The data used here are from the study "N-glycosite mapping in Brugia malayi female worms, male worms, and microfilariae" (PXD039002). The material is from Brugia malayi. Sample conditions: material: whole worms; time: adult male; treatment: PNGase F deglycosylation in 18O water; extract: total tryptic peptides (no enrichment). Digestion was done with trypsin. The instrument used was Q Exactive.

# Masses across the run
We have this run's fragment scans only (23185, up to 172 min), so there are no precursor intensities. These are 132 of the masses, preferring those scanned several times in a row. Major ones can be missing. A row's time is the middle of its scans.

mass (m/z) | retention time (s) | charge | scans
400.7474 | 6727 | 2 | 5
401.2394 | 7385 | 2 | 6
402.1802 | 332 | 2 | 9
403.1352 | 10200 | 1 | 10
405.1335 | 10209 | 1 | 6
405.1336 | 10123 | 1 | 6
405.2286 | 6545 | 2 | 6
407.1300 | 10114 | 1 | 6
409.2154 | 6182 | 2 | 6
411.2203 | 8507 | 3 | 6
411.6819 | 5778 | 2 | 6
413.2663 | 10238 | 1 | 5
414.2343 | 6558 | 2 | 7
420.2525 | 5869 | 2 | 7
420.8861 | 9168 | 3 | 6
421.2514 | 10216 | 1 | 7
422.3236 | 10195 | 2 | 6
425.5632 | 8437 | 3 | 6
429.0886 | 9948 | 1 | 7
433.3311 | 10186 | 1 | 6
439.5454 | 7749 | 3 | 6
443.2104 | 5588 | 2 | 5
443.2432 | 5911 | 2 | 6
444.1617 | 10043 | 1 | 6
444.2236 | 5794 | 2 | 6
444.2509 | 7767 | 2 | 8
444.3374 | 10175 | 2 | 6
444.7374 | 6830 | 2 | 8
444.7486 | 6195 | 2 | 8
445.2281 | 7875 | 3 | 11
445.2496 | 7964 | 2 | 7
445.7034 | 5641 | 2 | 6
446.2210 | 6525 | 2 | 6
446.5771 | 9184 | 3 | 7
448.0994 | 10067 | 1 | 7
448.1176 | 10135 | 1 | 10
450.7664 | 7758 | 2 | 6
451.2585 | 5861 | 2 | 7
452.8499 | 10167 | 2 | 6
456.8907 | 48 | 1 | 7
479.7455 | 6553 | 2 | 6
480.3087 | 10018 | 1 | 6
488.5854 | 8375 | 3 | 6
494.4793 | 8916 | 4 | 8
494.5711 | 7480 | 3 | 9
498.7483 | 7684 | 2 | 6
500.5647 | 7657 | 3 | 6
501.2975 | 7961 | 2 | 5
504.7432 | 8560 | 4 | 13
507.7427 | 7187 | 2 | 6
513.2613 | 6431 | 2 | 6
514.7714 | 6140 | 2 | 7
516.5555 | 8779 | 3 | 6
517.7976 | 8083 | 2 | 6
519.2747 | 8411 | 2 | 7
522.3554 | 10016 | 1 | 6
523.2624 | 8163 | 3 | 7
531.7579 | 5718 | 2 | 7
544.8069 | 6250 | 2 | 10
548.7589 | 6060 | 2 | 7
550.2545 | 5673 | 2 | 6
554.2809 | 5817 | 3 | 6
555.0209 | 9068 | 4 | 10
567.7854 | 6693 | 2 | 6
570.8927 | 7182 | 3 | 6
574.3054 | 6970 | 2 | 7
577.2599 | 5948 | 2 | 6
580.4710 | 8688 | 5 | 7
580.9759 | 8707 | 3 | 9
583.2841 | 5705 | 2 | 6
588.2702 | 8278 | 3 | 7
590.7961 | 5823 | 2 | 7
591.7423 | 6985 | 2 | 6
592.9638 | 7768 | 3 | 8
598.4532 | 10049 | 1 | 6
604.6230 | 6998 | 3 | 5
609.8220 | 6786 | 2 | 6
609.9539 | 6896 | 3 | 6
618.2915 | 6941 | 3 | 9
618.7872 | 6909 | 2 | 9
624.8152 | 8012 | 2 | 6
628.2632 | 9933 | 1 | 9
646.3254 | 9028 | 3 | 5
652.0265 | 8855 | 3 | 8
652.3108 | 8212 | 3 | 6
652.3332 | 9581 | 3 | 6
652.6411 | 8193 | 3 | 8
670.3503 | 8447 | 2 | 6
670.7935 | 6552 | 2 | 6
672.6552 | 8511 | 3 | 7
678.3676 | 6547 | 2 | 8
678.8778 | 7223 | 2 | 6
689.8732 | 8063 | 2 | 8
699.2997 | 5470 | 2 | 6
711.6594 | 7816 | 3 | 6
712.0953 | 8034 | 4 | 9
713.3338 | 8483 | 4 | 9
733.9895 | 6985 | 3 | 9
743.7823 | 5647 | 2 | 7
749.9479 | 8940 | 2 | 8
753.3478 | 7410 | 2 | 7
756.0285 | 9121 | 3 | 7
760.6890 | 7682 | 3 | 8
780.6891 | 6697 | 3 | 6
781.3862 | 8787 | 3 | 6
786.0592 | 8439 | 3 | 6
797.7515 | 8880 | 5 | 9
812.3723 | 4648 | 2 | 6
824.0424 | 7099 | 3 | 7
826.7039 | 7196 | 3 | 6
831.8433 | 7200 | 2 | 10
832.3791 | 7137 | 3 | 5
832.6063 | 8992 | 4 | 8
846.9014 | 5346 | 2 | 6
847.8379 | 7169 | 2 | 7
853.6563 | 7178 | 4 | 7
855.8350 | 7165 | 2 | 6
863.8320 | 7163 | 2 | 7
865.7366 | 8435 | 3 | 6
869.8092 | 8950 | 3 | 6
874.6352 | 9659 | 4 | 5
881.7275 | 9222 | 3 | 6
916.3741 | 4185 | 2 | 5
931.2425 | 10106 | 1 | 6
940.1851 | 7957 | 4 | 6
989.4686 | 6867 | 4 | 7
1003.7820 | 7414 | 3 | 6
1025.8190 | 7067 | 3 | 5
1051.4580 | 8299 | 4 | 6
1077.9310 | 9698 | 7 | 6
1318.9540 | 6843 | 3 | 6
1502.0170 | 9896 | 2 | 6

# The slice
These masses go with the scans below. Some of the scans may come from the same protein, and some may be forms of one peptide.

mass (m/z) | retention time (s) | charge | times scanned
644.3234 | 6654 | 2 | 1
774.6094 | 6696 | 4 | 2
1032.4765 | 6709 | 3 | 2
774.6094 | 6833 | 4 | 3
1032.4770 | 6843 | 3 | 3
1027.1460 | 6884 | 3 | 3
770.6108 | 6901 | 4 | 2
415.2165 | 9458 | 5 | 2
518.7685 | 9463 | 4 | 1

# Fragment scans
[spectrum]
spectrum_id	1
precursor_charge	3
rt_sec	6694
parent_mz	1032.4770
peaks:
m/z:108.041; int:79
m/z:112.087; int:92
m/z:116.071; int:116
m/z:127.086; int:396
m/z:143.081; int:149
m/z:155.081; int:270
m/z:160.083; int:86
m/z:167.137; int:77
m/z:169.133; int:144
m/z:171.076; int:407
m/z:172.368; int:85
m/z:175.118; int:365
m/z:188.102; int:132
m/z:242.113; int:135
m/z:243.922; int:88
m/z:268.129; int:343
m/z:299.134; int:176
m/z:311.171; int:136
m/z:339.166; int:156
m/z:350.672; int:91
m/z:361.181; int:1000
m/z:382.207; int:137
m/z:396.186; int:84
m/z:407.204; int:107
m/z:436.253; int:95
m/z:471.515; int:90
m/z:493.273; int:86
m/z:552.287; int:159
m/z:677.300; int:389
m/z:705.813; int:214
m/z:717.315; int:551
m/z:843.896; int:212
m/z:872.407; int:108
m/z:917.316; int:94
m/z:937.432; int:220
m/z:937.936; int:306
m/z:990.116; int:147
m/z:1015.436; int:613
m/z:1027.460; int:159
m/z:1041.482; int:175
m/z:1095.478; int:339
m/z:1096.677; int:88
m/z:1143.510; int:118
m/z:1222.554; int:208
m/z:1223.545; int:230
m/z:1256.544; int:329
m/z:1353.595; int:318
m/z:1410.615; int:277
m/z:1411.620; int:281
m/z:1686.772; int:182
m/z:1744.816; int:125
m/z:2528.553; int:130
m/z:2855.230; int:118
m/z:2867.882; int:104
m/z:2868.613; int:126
Proposed peptide: AGP[Oxidation]PGRP[Oxidation]GNSGNAGPP[Oxidation]GPVGPP[Oxidation]GAP[Oxidation]GQP[Oxidation]GADGER (prob. 30%); or something else (prob. 70%)
From: BMA-COL-109, isoform c (Bma-col-109, A0A0K0JN33), if the peptide is right
Fragment matches: Imm-R-17 (112.087) | int PG-28 (127.086) | int GP[Oxidation]-28 (143.081) | int PG (155.081) | int GP[Oxidation] (171.076) | y1 (175.118) | b3 (242.113) | int GP[Oxidation]P (268.129) | int P[Oxidation]GQ (299.134) | a4 (311.171) | b4 (339.166) | y3 (361.181) | b5 (396.186) | b6 (552.287) | y14(2+) (677.300) | y15(2+) (705.813) | y7 (717.315) | y20(2+) (937.432) | y20(2+) 13C (937.936) | y10 (1015.436) | y12 (1143.510) | b14 (1222.554) | y13 (1256.544) | y14 (1353.595) | y15 (1410.615) | y15 13C (1411.620)

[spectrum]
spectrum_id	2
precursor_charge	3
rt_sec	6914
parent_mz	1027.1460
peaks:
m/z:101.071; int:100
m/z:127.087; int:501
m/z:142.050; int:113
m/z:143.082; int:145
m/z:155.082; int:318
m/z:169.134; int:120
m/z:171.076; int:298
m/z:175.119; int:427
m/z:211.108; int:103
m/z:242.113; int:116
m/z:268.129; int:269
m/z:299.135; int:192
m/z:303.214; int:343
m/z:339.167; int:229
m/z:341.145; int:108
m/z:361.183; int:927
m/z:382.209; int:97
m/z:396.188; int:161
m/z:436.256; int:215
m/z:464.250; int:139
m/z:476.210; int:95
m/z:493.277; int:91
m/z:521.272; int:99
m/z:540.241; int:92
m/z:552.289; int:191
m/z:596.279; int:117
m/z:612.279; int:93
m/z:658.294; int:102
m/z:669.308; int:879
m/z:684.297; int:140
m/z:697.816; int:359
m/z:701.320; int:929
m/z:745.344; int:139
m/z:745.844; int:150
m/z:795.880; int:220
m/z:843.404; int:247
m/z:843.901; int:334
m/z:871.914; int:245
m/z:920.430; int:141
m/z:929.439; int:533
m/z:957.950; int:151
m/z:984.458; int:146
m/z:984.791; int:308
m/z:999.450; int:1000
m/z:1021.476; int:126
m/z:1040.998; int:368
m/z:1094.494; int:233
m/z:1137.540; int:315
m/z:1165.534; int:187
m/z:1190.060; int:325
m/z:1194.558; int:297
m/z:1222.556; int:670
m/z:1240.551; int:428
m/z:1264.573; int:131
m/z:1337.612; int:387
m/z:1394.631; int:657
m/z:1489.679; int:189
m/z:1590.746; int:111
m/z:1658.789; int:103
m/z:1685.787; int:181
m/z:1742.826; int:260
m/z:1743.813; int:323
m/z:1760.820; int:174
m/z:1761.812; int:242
Proposed peptide: AGPP[Oxidation]GRP[Oxidation]GNSGNAGPP[Oxidation]GPVGPP[Oxidation]GAP[Oxidation]GQPGADGER (prob. 45%); or AGP[Oxidation]PGRP[Oxidation]GNSGNAGPP[Oxidation]GPVGPP[Oxidation]GAP[Oxidation]GQPGADGER (prob. 25%); or something else (prob. 30%)
These differ only in where the modification sits.
From: BMA-COL-109, isoform c (Bma-col-109, A0A0K0JN33), if the peptide is right
Fragment matches (best match): a2 (101.071) | int GP-28 (127.087) | int P[Oxidation]G-28 (143.082) | int GP (155.082) | int P[Oxidation]G (171.076) | y1 (175.119) | int PP[Oxidation] (211.108) | int P[Oxidation]GA (242.113) | int GPP[Oxidation] (268.129) | int P[Oxidation]GQ (299.135) | b4 (339.167) | int PGAD (341.145) | y3 (361.183) | b5 (396.188) | int PP[Oxidation]GPV (464.250) | y4 (476.210) | int PP[Oxidation]GPVG (521.272) | int P[Oxidation]GAP[Oxidation]GQ (540.241) | b6 (552.289) | y14(2+) (669.308) | y7-17 (684.297) | y15(2+) (697.816) | y7 (701.320) | b17(2+) (745.344) | b17(2+) 13C (745.844) | y17(2+) (795.880) | b19(2+) (843.404) | b19(2+) 13C (843.901) | b20(2+) (871.914) | y20(2+) (929.439) | y21(2+) (957.950) | y22-18(2+) (984.458) | y10 (999.450) | precursor-17(3+) (1021.476) | b24(2+) (1040.998) | b12 (1094.494) | a13 (1137.540) | b13 (1165.534) | b27(2+) (1190.060) | a14 (1194.558) | b14 (1222.556) | y13 (1240.551) | y28(2+) (1264.573) | y14 (1337.612) | y15 (1394.631) | b17 (1489.679) | y17 (1590.746) | b19 (1685.787) | b20 (1742.826) | y19 (1760.820) | y19 13C (1761.812)

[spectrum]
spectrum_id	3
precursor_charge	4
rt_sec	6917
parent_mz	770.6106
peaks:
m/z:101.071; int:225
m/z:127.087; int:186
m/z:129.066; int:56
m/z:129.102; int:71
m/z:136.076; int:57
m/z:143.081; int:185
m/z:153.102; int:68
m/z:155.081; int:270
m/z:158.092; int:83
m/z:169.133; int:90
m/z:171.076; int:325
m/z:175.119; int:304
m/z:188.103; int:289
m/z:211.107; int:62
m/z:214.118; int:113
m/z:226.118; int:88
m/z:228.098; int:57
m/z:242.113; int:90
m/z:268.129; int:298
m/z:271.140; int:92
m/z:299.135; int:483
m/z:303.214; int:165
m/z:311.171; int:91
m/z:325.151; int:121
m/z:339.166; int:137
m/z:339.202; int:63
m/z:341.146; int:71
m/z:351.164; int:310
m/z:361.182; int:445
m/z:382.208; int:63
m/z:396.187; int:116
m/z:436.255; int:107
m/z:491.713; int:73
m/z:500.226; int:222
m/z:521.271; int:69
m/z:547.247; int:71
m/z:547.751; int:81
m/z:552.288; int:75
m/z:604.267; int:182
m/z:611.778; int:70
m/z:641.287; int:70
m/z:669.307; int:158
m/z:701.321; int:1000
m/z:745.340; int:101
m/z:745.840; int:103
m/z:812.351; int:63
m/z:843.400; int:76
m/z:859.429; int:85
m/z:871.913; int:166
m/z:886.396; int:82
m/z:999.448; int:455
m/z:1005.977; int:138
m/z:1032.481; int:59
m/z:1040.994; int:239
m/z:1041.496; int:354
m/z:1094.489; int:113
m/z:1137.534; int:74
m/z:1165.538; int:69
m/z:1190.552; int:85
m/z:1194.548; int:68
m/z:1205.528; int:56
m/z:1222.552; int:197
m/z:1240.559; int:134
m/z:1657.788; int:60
Proposed peptide: AGPP[Oxidation]GRP[Oxidation]GNSGNAGPP[Oxidation]GPVGPP[Oxidation]GAP[Oxidation]GQPGADGER (prob. 70%); or something else (prob. 30%)
From: BMA-COL-109, isoform c (Bma-col-109, A0A0K0JN33), if the peptide is right
Fragment matches: a2 (101.071) | int GP-28 (127.087) | b2 (129.066) | int P[Oxidation]G-28 (143.081) | int GP (155.081) | y1-17 (158.092) | int P[Oxidation]G (171.076) | y1 (175.119) | int PP[Oxidation] (211.107) | b3 (226.118) | int P[Oxidation]GA (242.113) | int GPP[Oxidation] (268.129) | int P[Oxidation]GQ (299.135) | a4 (311.171) | int GPP[Oxidation]G (325.151) | b4 (339.166) | int PGAD (341.146) | y7(2+) (351.164) | y3 (361.182) | b5 (396.187) | y10-17(2+) (491.713) | y10(2+) (500.226) | int PP[Oxidation]GPVG (521.271) | y5 (547.247) | b12(2+) (547.751) | b6 (552.288) | y6 (604.267) | b14(2+) (611.778) | y14(2+) (669.307) | y7 (701.321) | b17(2+) (745.340) | b17(2+) 13C (745.840) | y8-17 (812.351) | b19(2+) (843.400) | b20(2+) (871.913) | y9 (886.396) | y10 (999.448) | b24-17(2+) (1032.481) | b24(2+) (1040.994) | b24(2+) 13C (1041.496) | b12 (1094.489) | a13 (1137.534) | b13 (1165.538) | b14-17 (1205.528) | b14 (1222.552) | y13 (1240.559)

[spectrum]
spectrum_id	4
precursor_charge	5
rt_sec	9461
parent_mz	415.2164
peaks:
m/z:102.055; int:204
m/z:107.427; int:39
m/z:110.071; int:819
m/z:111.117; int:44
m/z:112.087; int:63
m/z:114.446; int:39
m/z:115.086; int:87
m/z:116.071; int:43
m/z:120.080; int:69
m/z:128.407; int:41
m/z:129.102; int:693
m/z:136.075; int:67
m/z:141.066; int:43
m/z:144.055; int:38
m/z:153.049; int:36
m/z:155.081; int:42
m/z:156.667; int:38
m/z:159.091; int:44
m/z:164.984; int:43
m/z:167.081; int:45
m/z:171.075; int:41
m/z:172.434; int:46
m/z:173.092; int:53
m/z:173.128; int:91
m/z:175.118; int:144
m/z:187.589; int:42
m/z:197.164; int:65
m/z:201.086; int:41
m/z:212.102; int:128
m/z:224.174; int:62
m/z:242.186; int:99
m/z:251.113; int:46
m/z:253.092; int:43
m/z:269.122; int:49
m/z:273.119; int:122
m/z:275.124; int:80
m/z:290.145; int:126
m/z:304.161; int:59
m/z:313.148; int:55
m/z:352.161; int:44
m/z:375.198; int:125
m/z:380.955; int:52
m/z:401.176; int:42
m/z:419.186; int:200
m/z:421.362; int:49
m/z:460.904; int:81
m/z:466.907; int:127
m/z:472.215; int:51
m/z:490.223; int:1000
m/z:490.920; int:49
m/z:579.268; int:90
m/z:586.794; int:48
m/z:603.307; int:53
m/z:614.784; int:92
Proposed peptide: KLPNTEVDHHLNAIAERD (prob. 90%)
From: Proteasome subunit alpha type-6 (Bm13674, A0A0H5S2H9)
Fragment matches: Imm-E (102.055) | Imm-H (110.071) | Imm-R-17 (112.087) | int AE-28 (173.092) | int AE (201.086) | int PN (212.102) | b2-18 (224.174) | b2 (242.186) | int DH (253.092) | y2-17 (273.119) | int HH (275.124) | y2 (290.145) | int PNT (313.148) | int VDH (352.161) | y3-18 (401.176) | y3 (419.186) | b12(3+) (466.907) | y4-18 (472.215) | y4 (490.223) | y5 (603.307)

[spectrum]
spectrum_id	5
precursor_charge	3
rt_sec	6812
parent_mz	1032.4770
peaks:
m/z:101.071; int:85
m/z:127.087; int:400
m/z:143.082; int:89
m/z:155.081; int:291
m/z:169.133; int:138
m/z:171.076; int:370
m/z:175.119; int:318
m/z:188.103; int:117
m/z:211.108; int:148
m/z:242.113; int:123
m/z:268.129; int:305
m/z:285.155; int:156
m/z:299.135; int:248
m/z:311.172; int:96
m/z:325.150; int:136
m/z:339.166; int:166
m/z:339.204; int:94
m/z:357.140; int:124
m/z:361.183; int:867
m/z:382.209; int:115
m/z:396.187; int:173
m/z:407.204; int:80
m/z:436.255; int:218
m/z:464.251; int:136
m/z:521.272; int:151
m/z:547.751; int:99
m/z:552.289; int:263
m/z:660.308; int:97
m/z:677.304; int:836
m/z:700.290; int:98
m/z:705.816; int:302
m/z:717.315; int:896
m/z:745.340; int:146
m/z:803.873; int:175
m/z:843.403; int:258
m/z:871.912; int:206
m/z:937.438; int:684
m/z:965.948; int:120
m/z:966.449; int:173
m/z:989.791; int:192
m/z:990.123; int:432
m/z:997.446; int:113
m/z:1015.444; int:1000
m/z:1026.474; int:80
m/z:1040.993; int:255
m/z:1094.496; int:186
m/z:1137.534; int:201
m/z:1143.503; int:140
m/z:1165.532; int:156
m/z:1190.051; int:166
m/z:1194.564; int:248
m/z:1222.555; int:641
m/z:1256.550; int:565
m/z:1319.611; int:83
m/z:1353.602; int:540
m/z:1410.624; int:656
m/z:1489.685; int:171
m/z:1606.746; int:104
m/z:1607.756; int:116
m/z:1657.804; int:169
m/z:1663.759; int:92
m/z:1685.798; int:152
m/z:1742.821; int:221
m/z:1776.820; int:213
Proposed peptide: AGPP[Oxidation]GRP[Oxidation]GNSGNAGPP[Oxidation]GPVGPP[Oxidation]GAP[Oxidation]GQP[Oxidation]GADGER (prob. 40%); or AGP[Oxidation]PGRP[Oxidation]GNSGNAGPP[Oxidation]GPVGPP[Oxidation]GAP[Oxidation]GQP[Oxidation]GADGER (prob. 20%); or something else (prob. 40%)
These differ only in where the modification sits.
From: BMA-COL-109, isoform c (Bma-col-109, A0A0K0JN33), if the peptide is right
Fragment matches (best match): a2 (101.071) | int GP-28 (127.087) | int P[Oxidation]G-28 (143.082) | int GP (155.081) | int P[Oxidation]G (171.076) | y1 (175.119) | int PP[Oxidation] (211.108) | int QP[Oxidation] (242.113) | int GPP[Oxidation] (268.129) | int P[Oxidation]GQ (299.135) | a4 (311.172) | int GPP[Oxidation]G (325.150) | b4 (339.166) | int P[Oxidation]GAD (357.140) | y3 (361.183) | b5 (396.187) | int PP[Oxidation]GPV (464.251) | int PP[Oxidation]GPVG (521.272) | b12(2+) (547.751) | b6 (552.289) | b15(2+) (660.308) | y14(2+) (677.304) | y7-17 (700.290) | y15(2+) (705.816) | y7 (717.315) | b17(2+) (745.340) | y17(2+) (803.873) | b19(2+) (843.403) | b20(2+) (871.912) | y20(2+) (937.438) | y21(2+) (965.948) | y21(2+) 13C (966.449) | y32(3+) (989.791) | y32(3+) 13C (990.123) | y10 (1015.444) | precursor-18(3+) (1026.474) | b24(2+) (1040.993) | b12 (1094.496) | a13 (1137.534) | y12 (1143.503) | b13 (1165.532) | b27(2+) (1190.051) | a14 (1194.564) | b14 (1222.555) | y13 (1256.550) | b15 (1319.611) | y14 (1353.602) | y15 (1410.624) | b17 (1489.685) | y17 (1606.746) | y17 13C (1607.756) | a19 (1657.804) | y18 (1663.759) | b19 (1685.798) | b20 (1742.821) | y19 (1776.820)

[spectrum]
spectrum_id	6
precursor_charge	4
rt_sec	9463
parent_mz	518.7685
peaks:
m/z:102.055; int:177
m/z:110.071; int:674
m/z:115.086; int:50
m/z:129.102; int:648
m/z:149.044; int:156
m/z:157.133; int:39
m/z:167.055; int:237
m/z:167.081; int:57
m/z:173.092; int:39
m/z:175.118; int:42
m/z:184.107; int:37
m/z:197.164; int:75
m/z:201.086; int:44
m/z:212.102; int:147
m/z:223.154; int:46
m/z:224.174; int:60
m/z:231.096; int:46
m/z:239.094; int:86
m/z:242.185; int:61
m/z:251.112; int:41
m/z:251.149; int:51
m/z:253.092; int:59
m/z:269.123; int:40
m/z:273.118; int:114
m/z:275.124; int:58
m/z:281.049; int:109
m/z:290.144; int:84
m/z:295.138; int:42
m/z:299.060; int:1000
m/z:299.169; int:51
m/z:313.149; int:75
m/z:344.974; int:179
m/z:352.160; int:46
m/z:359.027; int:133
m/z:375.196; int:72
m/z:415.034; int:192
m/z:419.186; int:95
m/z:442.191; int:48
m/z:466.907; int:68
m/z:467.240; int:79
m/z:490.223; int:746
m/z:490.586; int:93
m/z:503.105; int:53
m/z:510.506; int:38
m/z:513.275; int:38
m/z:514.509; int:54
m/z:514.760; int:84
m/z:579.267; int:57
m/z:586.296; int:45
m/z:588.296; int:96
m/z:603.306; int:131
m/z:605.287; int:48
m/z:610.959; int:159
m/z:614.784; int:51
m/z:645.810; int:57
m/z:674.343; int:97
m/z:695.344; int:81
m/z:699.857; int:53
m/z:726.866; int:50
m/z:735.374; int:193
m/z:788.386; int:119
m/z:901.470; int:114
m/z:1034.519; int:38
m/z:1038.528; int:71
Same neutral mass as scan 4, in a different charge state and at about the same time. Recurring here: that scan's b2, b12(3+), y2, y3, y4 and y5.
Proposed peptide: KLPNTEVDHHLNAIAERD (prob. 99%)
From: Proteasome subunit alpha type-6 (Bm13674, A0A0H5S2H9)
Fragment matches: Imm-E (102.055) | Imm-H (110.071) | int AE-28 (173.092) | int PN-28 (184.107) | int AE (201.086) | int PN (212.102) | int HL-28 (223.154) | b2-18 (224.174) | int TE (231.096) | b2 (242.185) | int HL (251.149) | int DH (253.092) | y2-17 (273.118) | int HH (275.124) | y2 (290.144) | int PNT-18 (295.138) | int LNA (299.169) | int PNT (313.149) | int VDH (352.160) | y3 (419.186) | int PNTE (442.191) | b12(3+) (466.907) | b12(3+) 13C (467.240) | y4 (490.223) | b13(3+) (490.586) | precursor-17(4+) (514.509) | precursor-17(4+) 13C (514.760) | b10(2+) (586.296) | y10(2+) (588.296) | y5 (603.306) | y16(3+) (610.959) | y11(2+) (645.810) | y6 (674.343) | y12(2+) (695.344) | b12(2+) (699.857) | b13-17(2+) (726.866) | b13(2+) (735.374) | y7 (788.386) | y8 (901.470) | b9 (1034.519) | y9 (1038.528)

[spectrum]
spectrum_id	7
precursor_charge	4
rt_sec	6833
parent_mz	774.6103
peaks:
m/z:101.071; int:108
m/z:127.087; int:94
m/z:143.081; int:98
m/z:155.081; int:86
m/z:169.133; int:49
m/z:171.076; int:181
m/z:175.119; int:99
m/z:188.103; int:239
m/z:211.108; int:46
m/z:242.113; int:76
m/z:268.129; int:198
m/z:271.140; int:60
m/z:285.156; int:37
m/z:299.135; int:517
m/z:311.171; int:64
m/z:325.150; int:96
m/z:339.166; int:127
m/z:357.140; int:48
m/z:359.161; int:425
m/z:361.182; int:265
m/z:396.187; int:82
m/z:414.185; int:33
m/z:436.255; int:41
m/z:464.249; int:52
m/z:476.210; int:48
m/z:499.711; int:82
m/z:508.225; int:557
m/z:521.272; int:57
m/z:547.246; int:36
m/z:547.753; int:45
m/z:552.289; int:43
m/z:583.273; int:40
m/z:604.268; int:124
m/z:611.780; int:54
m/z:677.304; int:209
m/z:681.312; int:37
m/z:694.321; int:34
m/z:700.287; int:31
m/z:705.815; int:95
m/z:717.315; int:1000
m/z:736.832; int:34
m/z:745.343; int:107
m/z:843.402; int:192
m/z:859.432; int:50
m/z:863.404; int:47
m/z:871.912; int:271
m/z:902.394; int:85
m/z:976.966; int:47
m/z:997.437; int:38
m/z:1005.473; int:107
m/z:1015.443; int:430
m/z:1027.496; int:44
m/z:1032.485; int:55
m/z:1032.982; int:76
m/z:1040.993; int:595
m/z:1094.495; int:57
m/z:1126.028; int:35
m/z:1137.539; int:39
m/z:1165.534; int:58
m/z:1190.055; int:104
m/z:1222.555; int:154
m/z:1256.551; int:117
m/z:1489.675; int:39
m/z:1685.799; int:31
Proposed peptide: AGPP[Oxidation]GRP[Oxidation]GNSGNAGPP[Oxidation]GPVGPP[Oxidation]GAP[Oxidation]GQP[Oxidation]GADGER (prob. 40%); or AGP[Oxidation]PGRP[Oxidation]GNSGNAGPP[Oxidation]GPVGPP[Oxidation]GAP[Oxidation]GQP[Oxidation]GADGER (prob. 30%); or something else (prob. 30%)
These differ only in where the modification sits.
From: BMA-COL-109, isoform c (Bma-col-109, A0A0K0JN33), if the peptide is right
Fragment matches (best match): a2 (101.071) | int GP-28 (127.087) | int P[Oxidation]G-28 (143.081) | int GP (155.081) | int P[Oxidation]G (171.076) | y1 (175.119) | int PP[Oxidation] (211.108) | int QP[Oxidation] (242.113) | int GPP[Oxidation] (268.129) | int P[Oxidation]GQ (299.135) | a4 (311.171) | int GPP[Oxidation]G (325.150) | b4 (339.166) | int P[Oxidation]GAD (357.140) | y7(2+) (359.161) | y3 (361.182) | b5 (396.187) | y8-18(2+) (414.185) | int PP[Oxidation]GPV (464.249) | y4 (476.210) | y10-17(2+) (499.711) | y10(2+) (508.225) | int PP[Oxidation]GPVG (521.272) | y5 (547.246) | b12(2+) (547.753) | b6 (552.289) | b13(2+) (583.273) | y6 (604.268) | b14(2+) (611.780) | y14(2+) (677.304) | y7-17 (700.287) | y15(2+) (705.815) | y7 (717.315) | b17-17(2+) (736.832) | b17(2+) (745.343) | b19(2+) (843.402) | b20-17(2+) (863.404) | b20(2+) (871.912) | y9 (902.394) | b22(2+) (976.966) | y10-18 (997.437) | b23(2+) (1005.473) | y10 (1015.443) | b24-17(2+) (1032.485) | b24-17(2+) 13C (1032.982) | b24(2+) (1040.993) | b12 (1094.495) | b26(2+) (1126.028) | a13 (1137.539) | b13 (1165.534) | b27(2+) (1190.055) | b14 (1222.555) | y13 (1256.551) | b17 (1489.675) | b19 (1685.799)

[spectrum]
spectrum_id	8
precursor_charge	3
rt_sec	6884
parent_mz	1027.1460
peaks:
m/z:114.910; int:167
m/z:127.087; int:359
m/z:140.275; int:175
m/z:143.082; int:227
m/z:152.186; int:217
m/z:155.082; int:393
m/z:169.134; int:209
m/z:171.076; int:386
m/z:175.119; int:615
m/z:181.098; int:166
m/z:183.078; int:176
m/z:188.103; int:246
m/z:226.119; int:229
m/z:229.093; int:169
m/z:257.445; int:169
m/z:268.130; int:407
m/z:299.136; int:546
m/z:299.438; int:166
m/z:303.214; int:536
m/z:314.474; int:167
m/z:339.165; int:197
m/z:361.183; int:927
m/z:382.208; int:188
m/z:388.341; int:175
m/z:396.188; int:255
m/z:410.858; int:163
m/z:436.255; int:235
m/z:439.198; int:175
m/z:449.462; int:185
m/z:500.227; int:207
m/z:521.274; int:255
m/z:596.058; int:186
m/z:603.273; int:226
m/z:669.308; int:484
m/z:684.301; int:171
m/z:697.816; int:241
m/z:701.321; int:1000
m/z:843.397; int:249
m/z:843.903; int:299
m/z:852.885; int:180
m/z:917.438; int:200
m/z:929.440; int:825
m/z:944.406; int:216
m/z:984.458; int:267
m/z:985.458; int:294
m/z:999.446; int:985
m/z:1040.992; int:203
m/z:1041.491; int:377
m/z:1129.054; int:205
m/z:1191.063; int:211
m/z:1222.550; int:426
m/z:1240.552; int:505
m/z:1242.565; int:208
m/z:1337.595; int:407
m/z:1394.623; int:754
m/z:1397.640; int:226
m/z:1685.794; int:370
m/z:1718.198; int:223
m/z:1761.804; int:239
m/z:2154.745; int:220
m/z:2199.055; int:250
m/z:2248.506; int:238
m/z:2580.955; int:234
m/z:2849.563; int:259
Proposed peptide: AGPP[Oxidation]GRP[Oxidation]GNSGNAGPP[Oxidation]GPVGPP[Oxidation]GAP[Oxidation]GQPGADGER (prob. 35%); or something else (prob. 65%)
From: BMA-COL-109, isoform c (Bma-col-109, A0A0K0JN33), if the peptide is right
Fragment matches: int GP-28 (127.087) | int P[Oxidation]G-28 (143.082) | int GP (155.082) | int P[Oxidation]G (171.076) | y1 (175.119) | y3(2+) (181.098) | b3 (226.119) | b6-17(2+) (268.130) | int P[Oxidation]GQ (299.136) | b4 (339.165) | y3 (361.183) | b5 (396.188) | y10(2+) (500.227) | int PP[Oxidation]GPVG (521.274) | b14-17(2+) (603.273) | y14(2+) (669.308) | y7-17 (684.301) | y15(2+) (697.816) | y7 (701.321) | b19(2+) (843.397) | b19(2+) 13C (843.903) | y20(2+) (929.440) | y22-18(2+) (984.458) | y10 (999.446) | b24(2+) (1040.992) | y23-18(2+) (1041.491) | b14 (1222.550) | y13 (1240.552) | y14 (1337.595) | y15 (1394.623) | b19 (1685.794)

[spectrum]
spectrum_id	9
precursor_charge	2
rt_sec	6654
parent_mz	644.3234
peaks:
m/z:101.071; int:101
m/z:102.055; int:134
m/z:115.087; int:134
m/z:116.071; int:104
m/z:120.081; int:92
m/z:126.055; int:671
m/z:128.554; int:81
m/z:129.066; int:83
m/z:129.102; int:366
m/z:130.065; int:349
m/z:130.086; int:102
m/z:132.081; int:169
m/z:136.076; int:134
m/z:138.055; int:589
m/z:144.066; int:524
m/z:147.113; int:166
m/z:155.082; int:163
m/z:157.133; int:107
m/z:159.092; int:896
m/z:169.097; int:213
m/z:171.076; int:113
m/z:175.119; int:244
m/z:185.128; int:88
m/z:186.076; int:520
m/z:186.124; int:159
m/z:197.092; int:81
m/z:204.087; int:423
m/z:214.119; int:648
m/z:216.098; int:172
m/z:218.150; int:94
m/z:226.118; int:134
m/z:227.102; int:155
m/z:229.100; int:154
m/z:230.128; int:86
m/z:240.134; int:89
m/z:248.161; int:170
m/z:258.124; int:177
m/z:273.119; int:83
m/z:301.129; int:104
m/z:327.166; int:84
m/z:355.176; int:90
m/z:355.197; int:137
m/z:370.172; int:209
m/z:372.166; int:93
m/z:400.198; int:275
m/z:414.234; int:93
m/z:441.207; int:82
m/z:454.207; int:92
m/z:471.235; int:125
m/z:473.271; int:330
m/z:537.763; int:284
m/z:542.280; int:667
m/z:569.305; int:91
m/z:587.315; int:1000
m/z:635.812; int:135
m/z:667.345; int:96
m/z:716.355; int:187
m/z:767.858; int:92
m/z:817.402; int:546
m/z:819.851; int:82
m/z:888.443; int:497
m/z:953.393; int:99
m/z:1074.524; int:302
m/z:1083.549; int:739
Proposed peptide: VNWATEPGSQAK (prob. 90%)
From: Bm2287 (bma-tiar-2, A0A0H5S701)
Fragment matches: Imm-Q (101.071) | Imm-E (102.055) | y1-18 (129.102) | y1-17 (130.086) | y1 (147.113) | Imm-W (159.092) | a2 (186.124) | b2-17 (197.092) | b2 (214.119) | y2 (218.150) | int GSQ (273.119) | int PGSQ (370.172) | int NWA (372.166) | b3 (400.198) | int PGSQA (441.207) | b4-17 (454.207) | b4 (471.235) | y10(2+) (537.763) | y6-18 (569.305) | y6 (587.315) | precursor-17(2+) (635.812) | y7 (716.355) | y8 (817.402) | y9 (888.443) | y10 (1074.524)

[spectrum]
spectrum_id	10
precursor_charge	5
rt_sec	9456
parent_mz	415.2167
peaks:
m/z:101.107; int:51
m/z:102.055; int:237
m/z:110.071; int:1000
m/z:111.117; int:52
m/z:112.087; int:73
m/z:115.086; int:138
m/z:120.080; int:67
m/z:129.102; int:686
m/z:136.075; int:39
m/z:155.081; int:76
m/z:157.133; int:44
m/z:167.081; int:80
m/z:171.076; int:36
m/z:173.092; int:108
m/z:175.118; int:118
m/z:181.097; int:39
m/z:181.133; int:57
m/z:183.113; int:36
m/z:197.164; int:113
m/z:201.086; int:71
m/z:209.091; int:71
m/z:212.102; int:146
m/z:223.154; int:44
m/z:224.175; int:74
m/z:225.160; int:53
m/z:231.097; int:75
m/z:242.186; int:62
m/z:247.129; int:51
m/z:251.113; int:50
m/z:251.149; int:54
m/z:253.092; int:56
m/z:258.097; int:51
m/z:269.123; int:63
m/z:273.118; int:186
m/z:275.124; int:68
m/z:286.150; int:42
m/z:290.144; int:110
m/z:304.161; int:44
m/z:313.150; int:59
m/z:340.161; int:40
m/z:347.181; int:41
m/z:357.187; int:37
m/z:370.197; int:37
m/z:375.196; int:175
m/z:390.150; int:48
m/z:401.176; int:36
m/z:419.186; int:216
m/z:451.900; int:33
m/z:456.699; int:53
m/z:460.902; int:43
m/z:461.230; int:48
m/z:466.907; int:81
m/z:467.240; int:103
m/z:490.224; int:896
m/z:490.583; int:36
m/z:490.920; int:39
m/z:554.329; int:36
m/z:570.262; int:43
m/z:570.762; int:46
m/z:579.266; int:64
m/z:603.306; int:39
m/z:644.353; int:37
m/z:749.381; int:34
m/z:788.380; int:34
The same precursor as scan 4 and at about the same time. The peaks in common include that scan's b2, b12(3+), y2, y3, y4 and y5.
Proposed peptide: KLPNTEVDHHLNAIAERD (prob. 90%)
From: Proteasome subunit alpha type-6 (Bm13674, A0A0H5S2H9)
Fragment matches: a1 (101.107) | Imm-E (102.055) | Imm-H (110.071) | Imm-R-17 (112.087) | int AE-28 (173.092) | int AE (201.086) | int PN (212.102) | int HL-28 (223.154) | b2-18 (224.175) | b2-17 (225.160) | int TE (231.097) | b2 (242.186) | int HH-28 (247.129) | int HL (251.149) | int DH (253.092) | y2-17 (273.118) | int HH (275.124) | int ER (286.150) | y2 (290.144) | int PNT (313.150) | int AER (357.187) | int DHH (390.150) | y3-18 (401.176) | y3 (419.186) | b12(3+) (466.907) | b12(3+) 13C (467.240) | y4 (490.224) | b13(3+) (490.583) | b13(3+) 13C (490.920) | b5 (554.329) | y5 (603.306) | y7 (788.380)

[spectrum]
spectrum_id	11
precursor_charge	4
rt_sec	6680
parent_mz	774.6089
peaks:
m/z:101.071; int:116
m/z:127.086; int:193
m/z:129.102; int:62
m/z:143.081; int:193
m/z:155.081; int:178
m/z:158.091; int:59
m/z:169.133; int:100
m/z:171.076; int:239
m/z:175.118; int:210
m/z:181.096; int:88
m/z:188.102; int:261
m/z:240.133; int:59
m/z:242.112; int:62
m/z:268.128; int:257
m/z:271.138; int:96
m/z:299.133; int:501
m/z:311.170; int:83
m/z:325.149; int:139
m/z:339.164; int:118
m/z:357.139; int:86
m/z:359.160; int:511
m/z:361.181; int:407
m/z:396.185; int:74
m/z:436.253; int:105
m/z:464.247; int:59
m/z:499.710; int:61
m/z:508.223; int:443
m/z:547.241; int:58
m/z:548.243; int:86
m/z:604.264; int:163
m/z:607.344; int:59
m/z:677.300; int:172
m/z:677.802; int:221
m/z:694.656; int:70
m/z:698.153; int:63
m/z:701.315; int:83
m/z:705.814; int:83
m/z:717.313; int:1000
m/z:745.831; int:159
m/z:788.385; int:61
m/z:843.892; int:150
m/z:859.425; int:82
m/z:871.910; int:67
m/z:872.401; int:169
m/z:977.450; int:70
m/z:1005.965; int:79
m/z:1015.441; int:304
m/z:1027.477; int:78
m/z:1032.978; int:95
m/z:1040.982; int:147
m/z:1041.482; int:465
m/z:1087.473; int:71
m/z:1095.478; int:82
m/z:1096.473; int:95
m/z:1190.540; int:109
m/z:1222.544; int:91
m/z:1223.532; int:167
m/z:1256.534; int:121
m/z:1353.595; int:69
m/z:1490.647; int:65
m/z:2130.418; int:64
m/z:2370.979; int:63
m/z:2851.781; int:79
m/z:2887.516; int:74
Proposed peptide: AGP[Oxidation]PGRP[Oxidation]GNSGNAGPP[Oxidation]GPVGPP[Oxidation]GAP[Oxidation]GQP[Oxidation]GADGER (prob. 30%); or something else (prob. 70%)
From: BMA-COL-109, isoform c (Bma-col-109, A0A0K0JN33), if the peptide is right
Fragment matches: a2 (101.071) | int PG-28 (127.086) | int GP[Oxidation]-28 (143.081) | int PG (155.081) | y1-17 (158.091) | int GP[Oxidation] (171.076) | y1 (175.118) | y3(2+) (181.096) | b3 (242.112) | int GP[Oxidation]P (268.128) | int P[Oxidation]GQ (299.133) | a4 (311.170) | int GP[Oxidation]PG (325.149) | b4 (339.164) | int P[Oxidation]GAD (357.139) | y7(2+) (359.160) | y3 (361.181) | b5 (396.185) | int PP[Oxidation]GPV (464.247) | y10-17(2+) (499.710) | y10(2+) (508.223) | y5 (547.241) | y6 (604.264) | y14(2+) (677.300) | y14(2+) 13C (677.802) | y15(2+) (705.814) | y7 (717.313) | b20(2+) (871.910) | y10 (1015.441) | b24(2+) (1040.982) | b14 (1222.544) | y13 (1256.534) | y14 (1353.595)

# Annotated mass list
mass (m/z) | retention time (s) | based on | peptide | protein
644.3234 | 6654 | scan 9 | VNWATEPGSQAK | bma-tiar-2
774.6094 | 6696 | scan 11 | AGP[Oxidation]PGRP[Oxidation]GNSGNAGPP[Oxidation]GPVGPP[Oxidation]GAP[Oxidation]GQP[Oxidation]GADGER (only a guess) | Bma-col-109, if the peptide is right
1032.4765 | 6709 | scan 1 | AGP[Oxidation]PGRP[Oxidation]GNSGNAGPP[Oxidation]GPVGPP[Oxidation]GAP[Oxidation]GQP[Oxidation]GADGER (only a guess) | Bma-col-109, if the peptide is right
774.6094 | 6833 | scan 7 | AGPP[Oxidation]GRP[Oxidation]GNSGNAGPP[Oxidation]GPVGPP[Oxidation]GAP[Oxidation]GQP[Oxidation]GADGER (only a guess) | Bma-col-109, if the peptide is right
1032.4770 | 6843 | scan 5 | AGPP[Oxidation]GRP[Oxidation]GNSGNAGPP[Oxidation]GPVGPP[Oxidation]GAP[Oxidation]GQP[Oxidation]GADGER (only a guess) | Bma-col-109, if the peptide is right
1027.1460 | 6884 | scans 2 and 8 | AGPP[Oxidation]GRP[Oxidation]GNSGNAGPP[Oxidation]GPVGPP[Oxidation]GAP[Oxidation]GQPGADGER (only a guess) | Bma-col-109, if the peptide is right
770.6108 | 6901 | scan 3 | AGPP[Oxidation]GRP[Oxidation]GNSGNAGPP[Oxidation]GPVGPP[Oxidation]GAP[Oxidation]GQPGADGER (uncertain) | Bma-col-109, if the peptide is right
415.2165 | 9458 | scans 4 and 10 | KLPNTEVDHHLNAIAERD | Proteasome subunit alpha type-6 (A0A0H5S2H9)
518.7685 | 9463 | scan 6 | KLPNTEVDHHLNAIAERD | Proteasome subunit alpha type-6 (A0A0H5S2H9)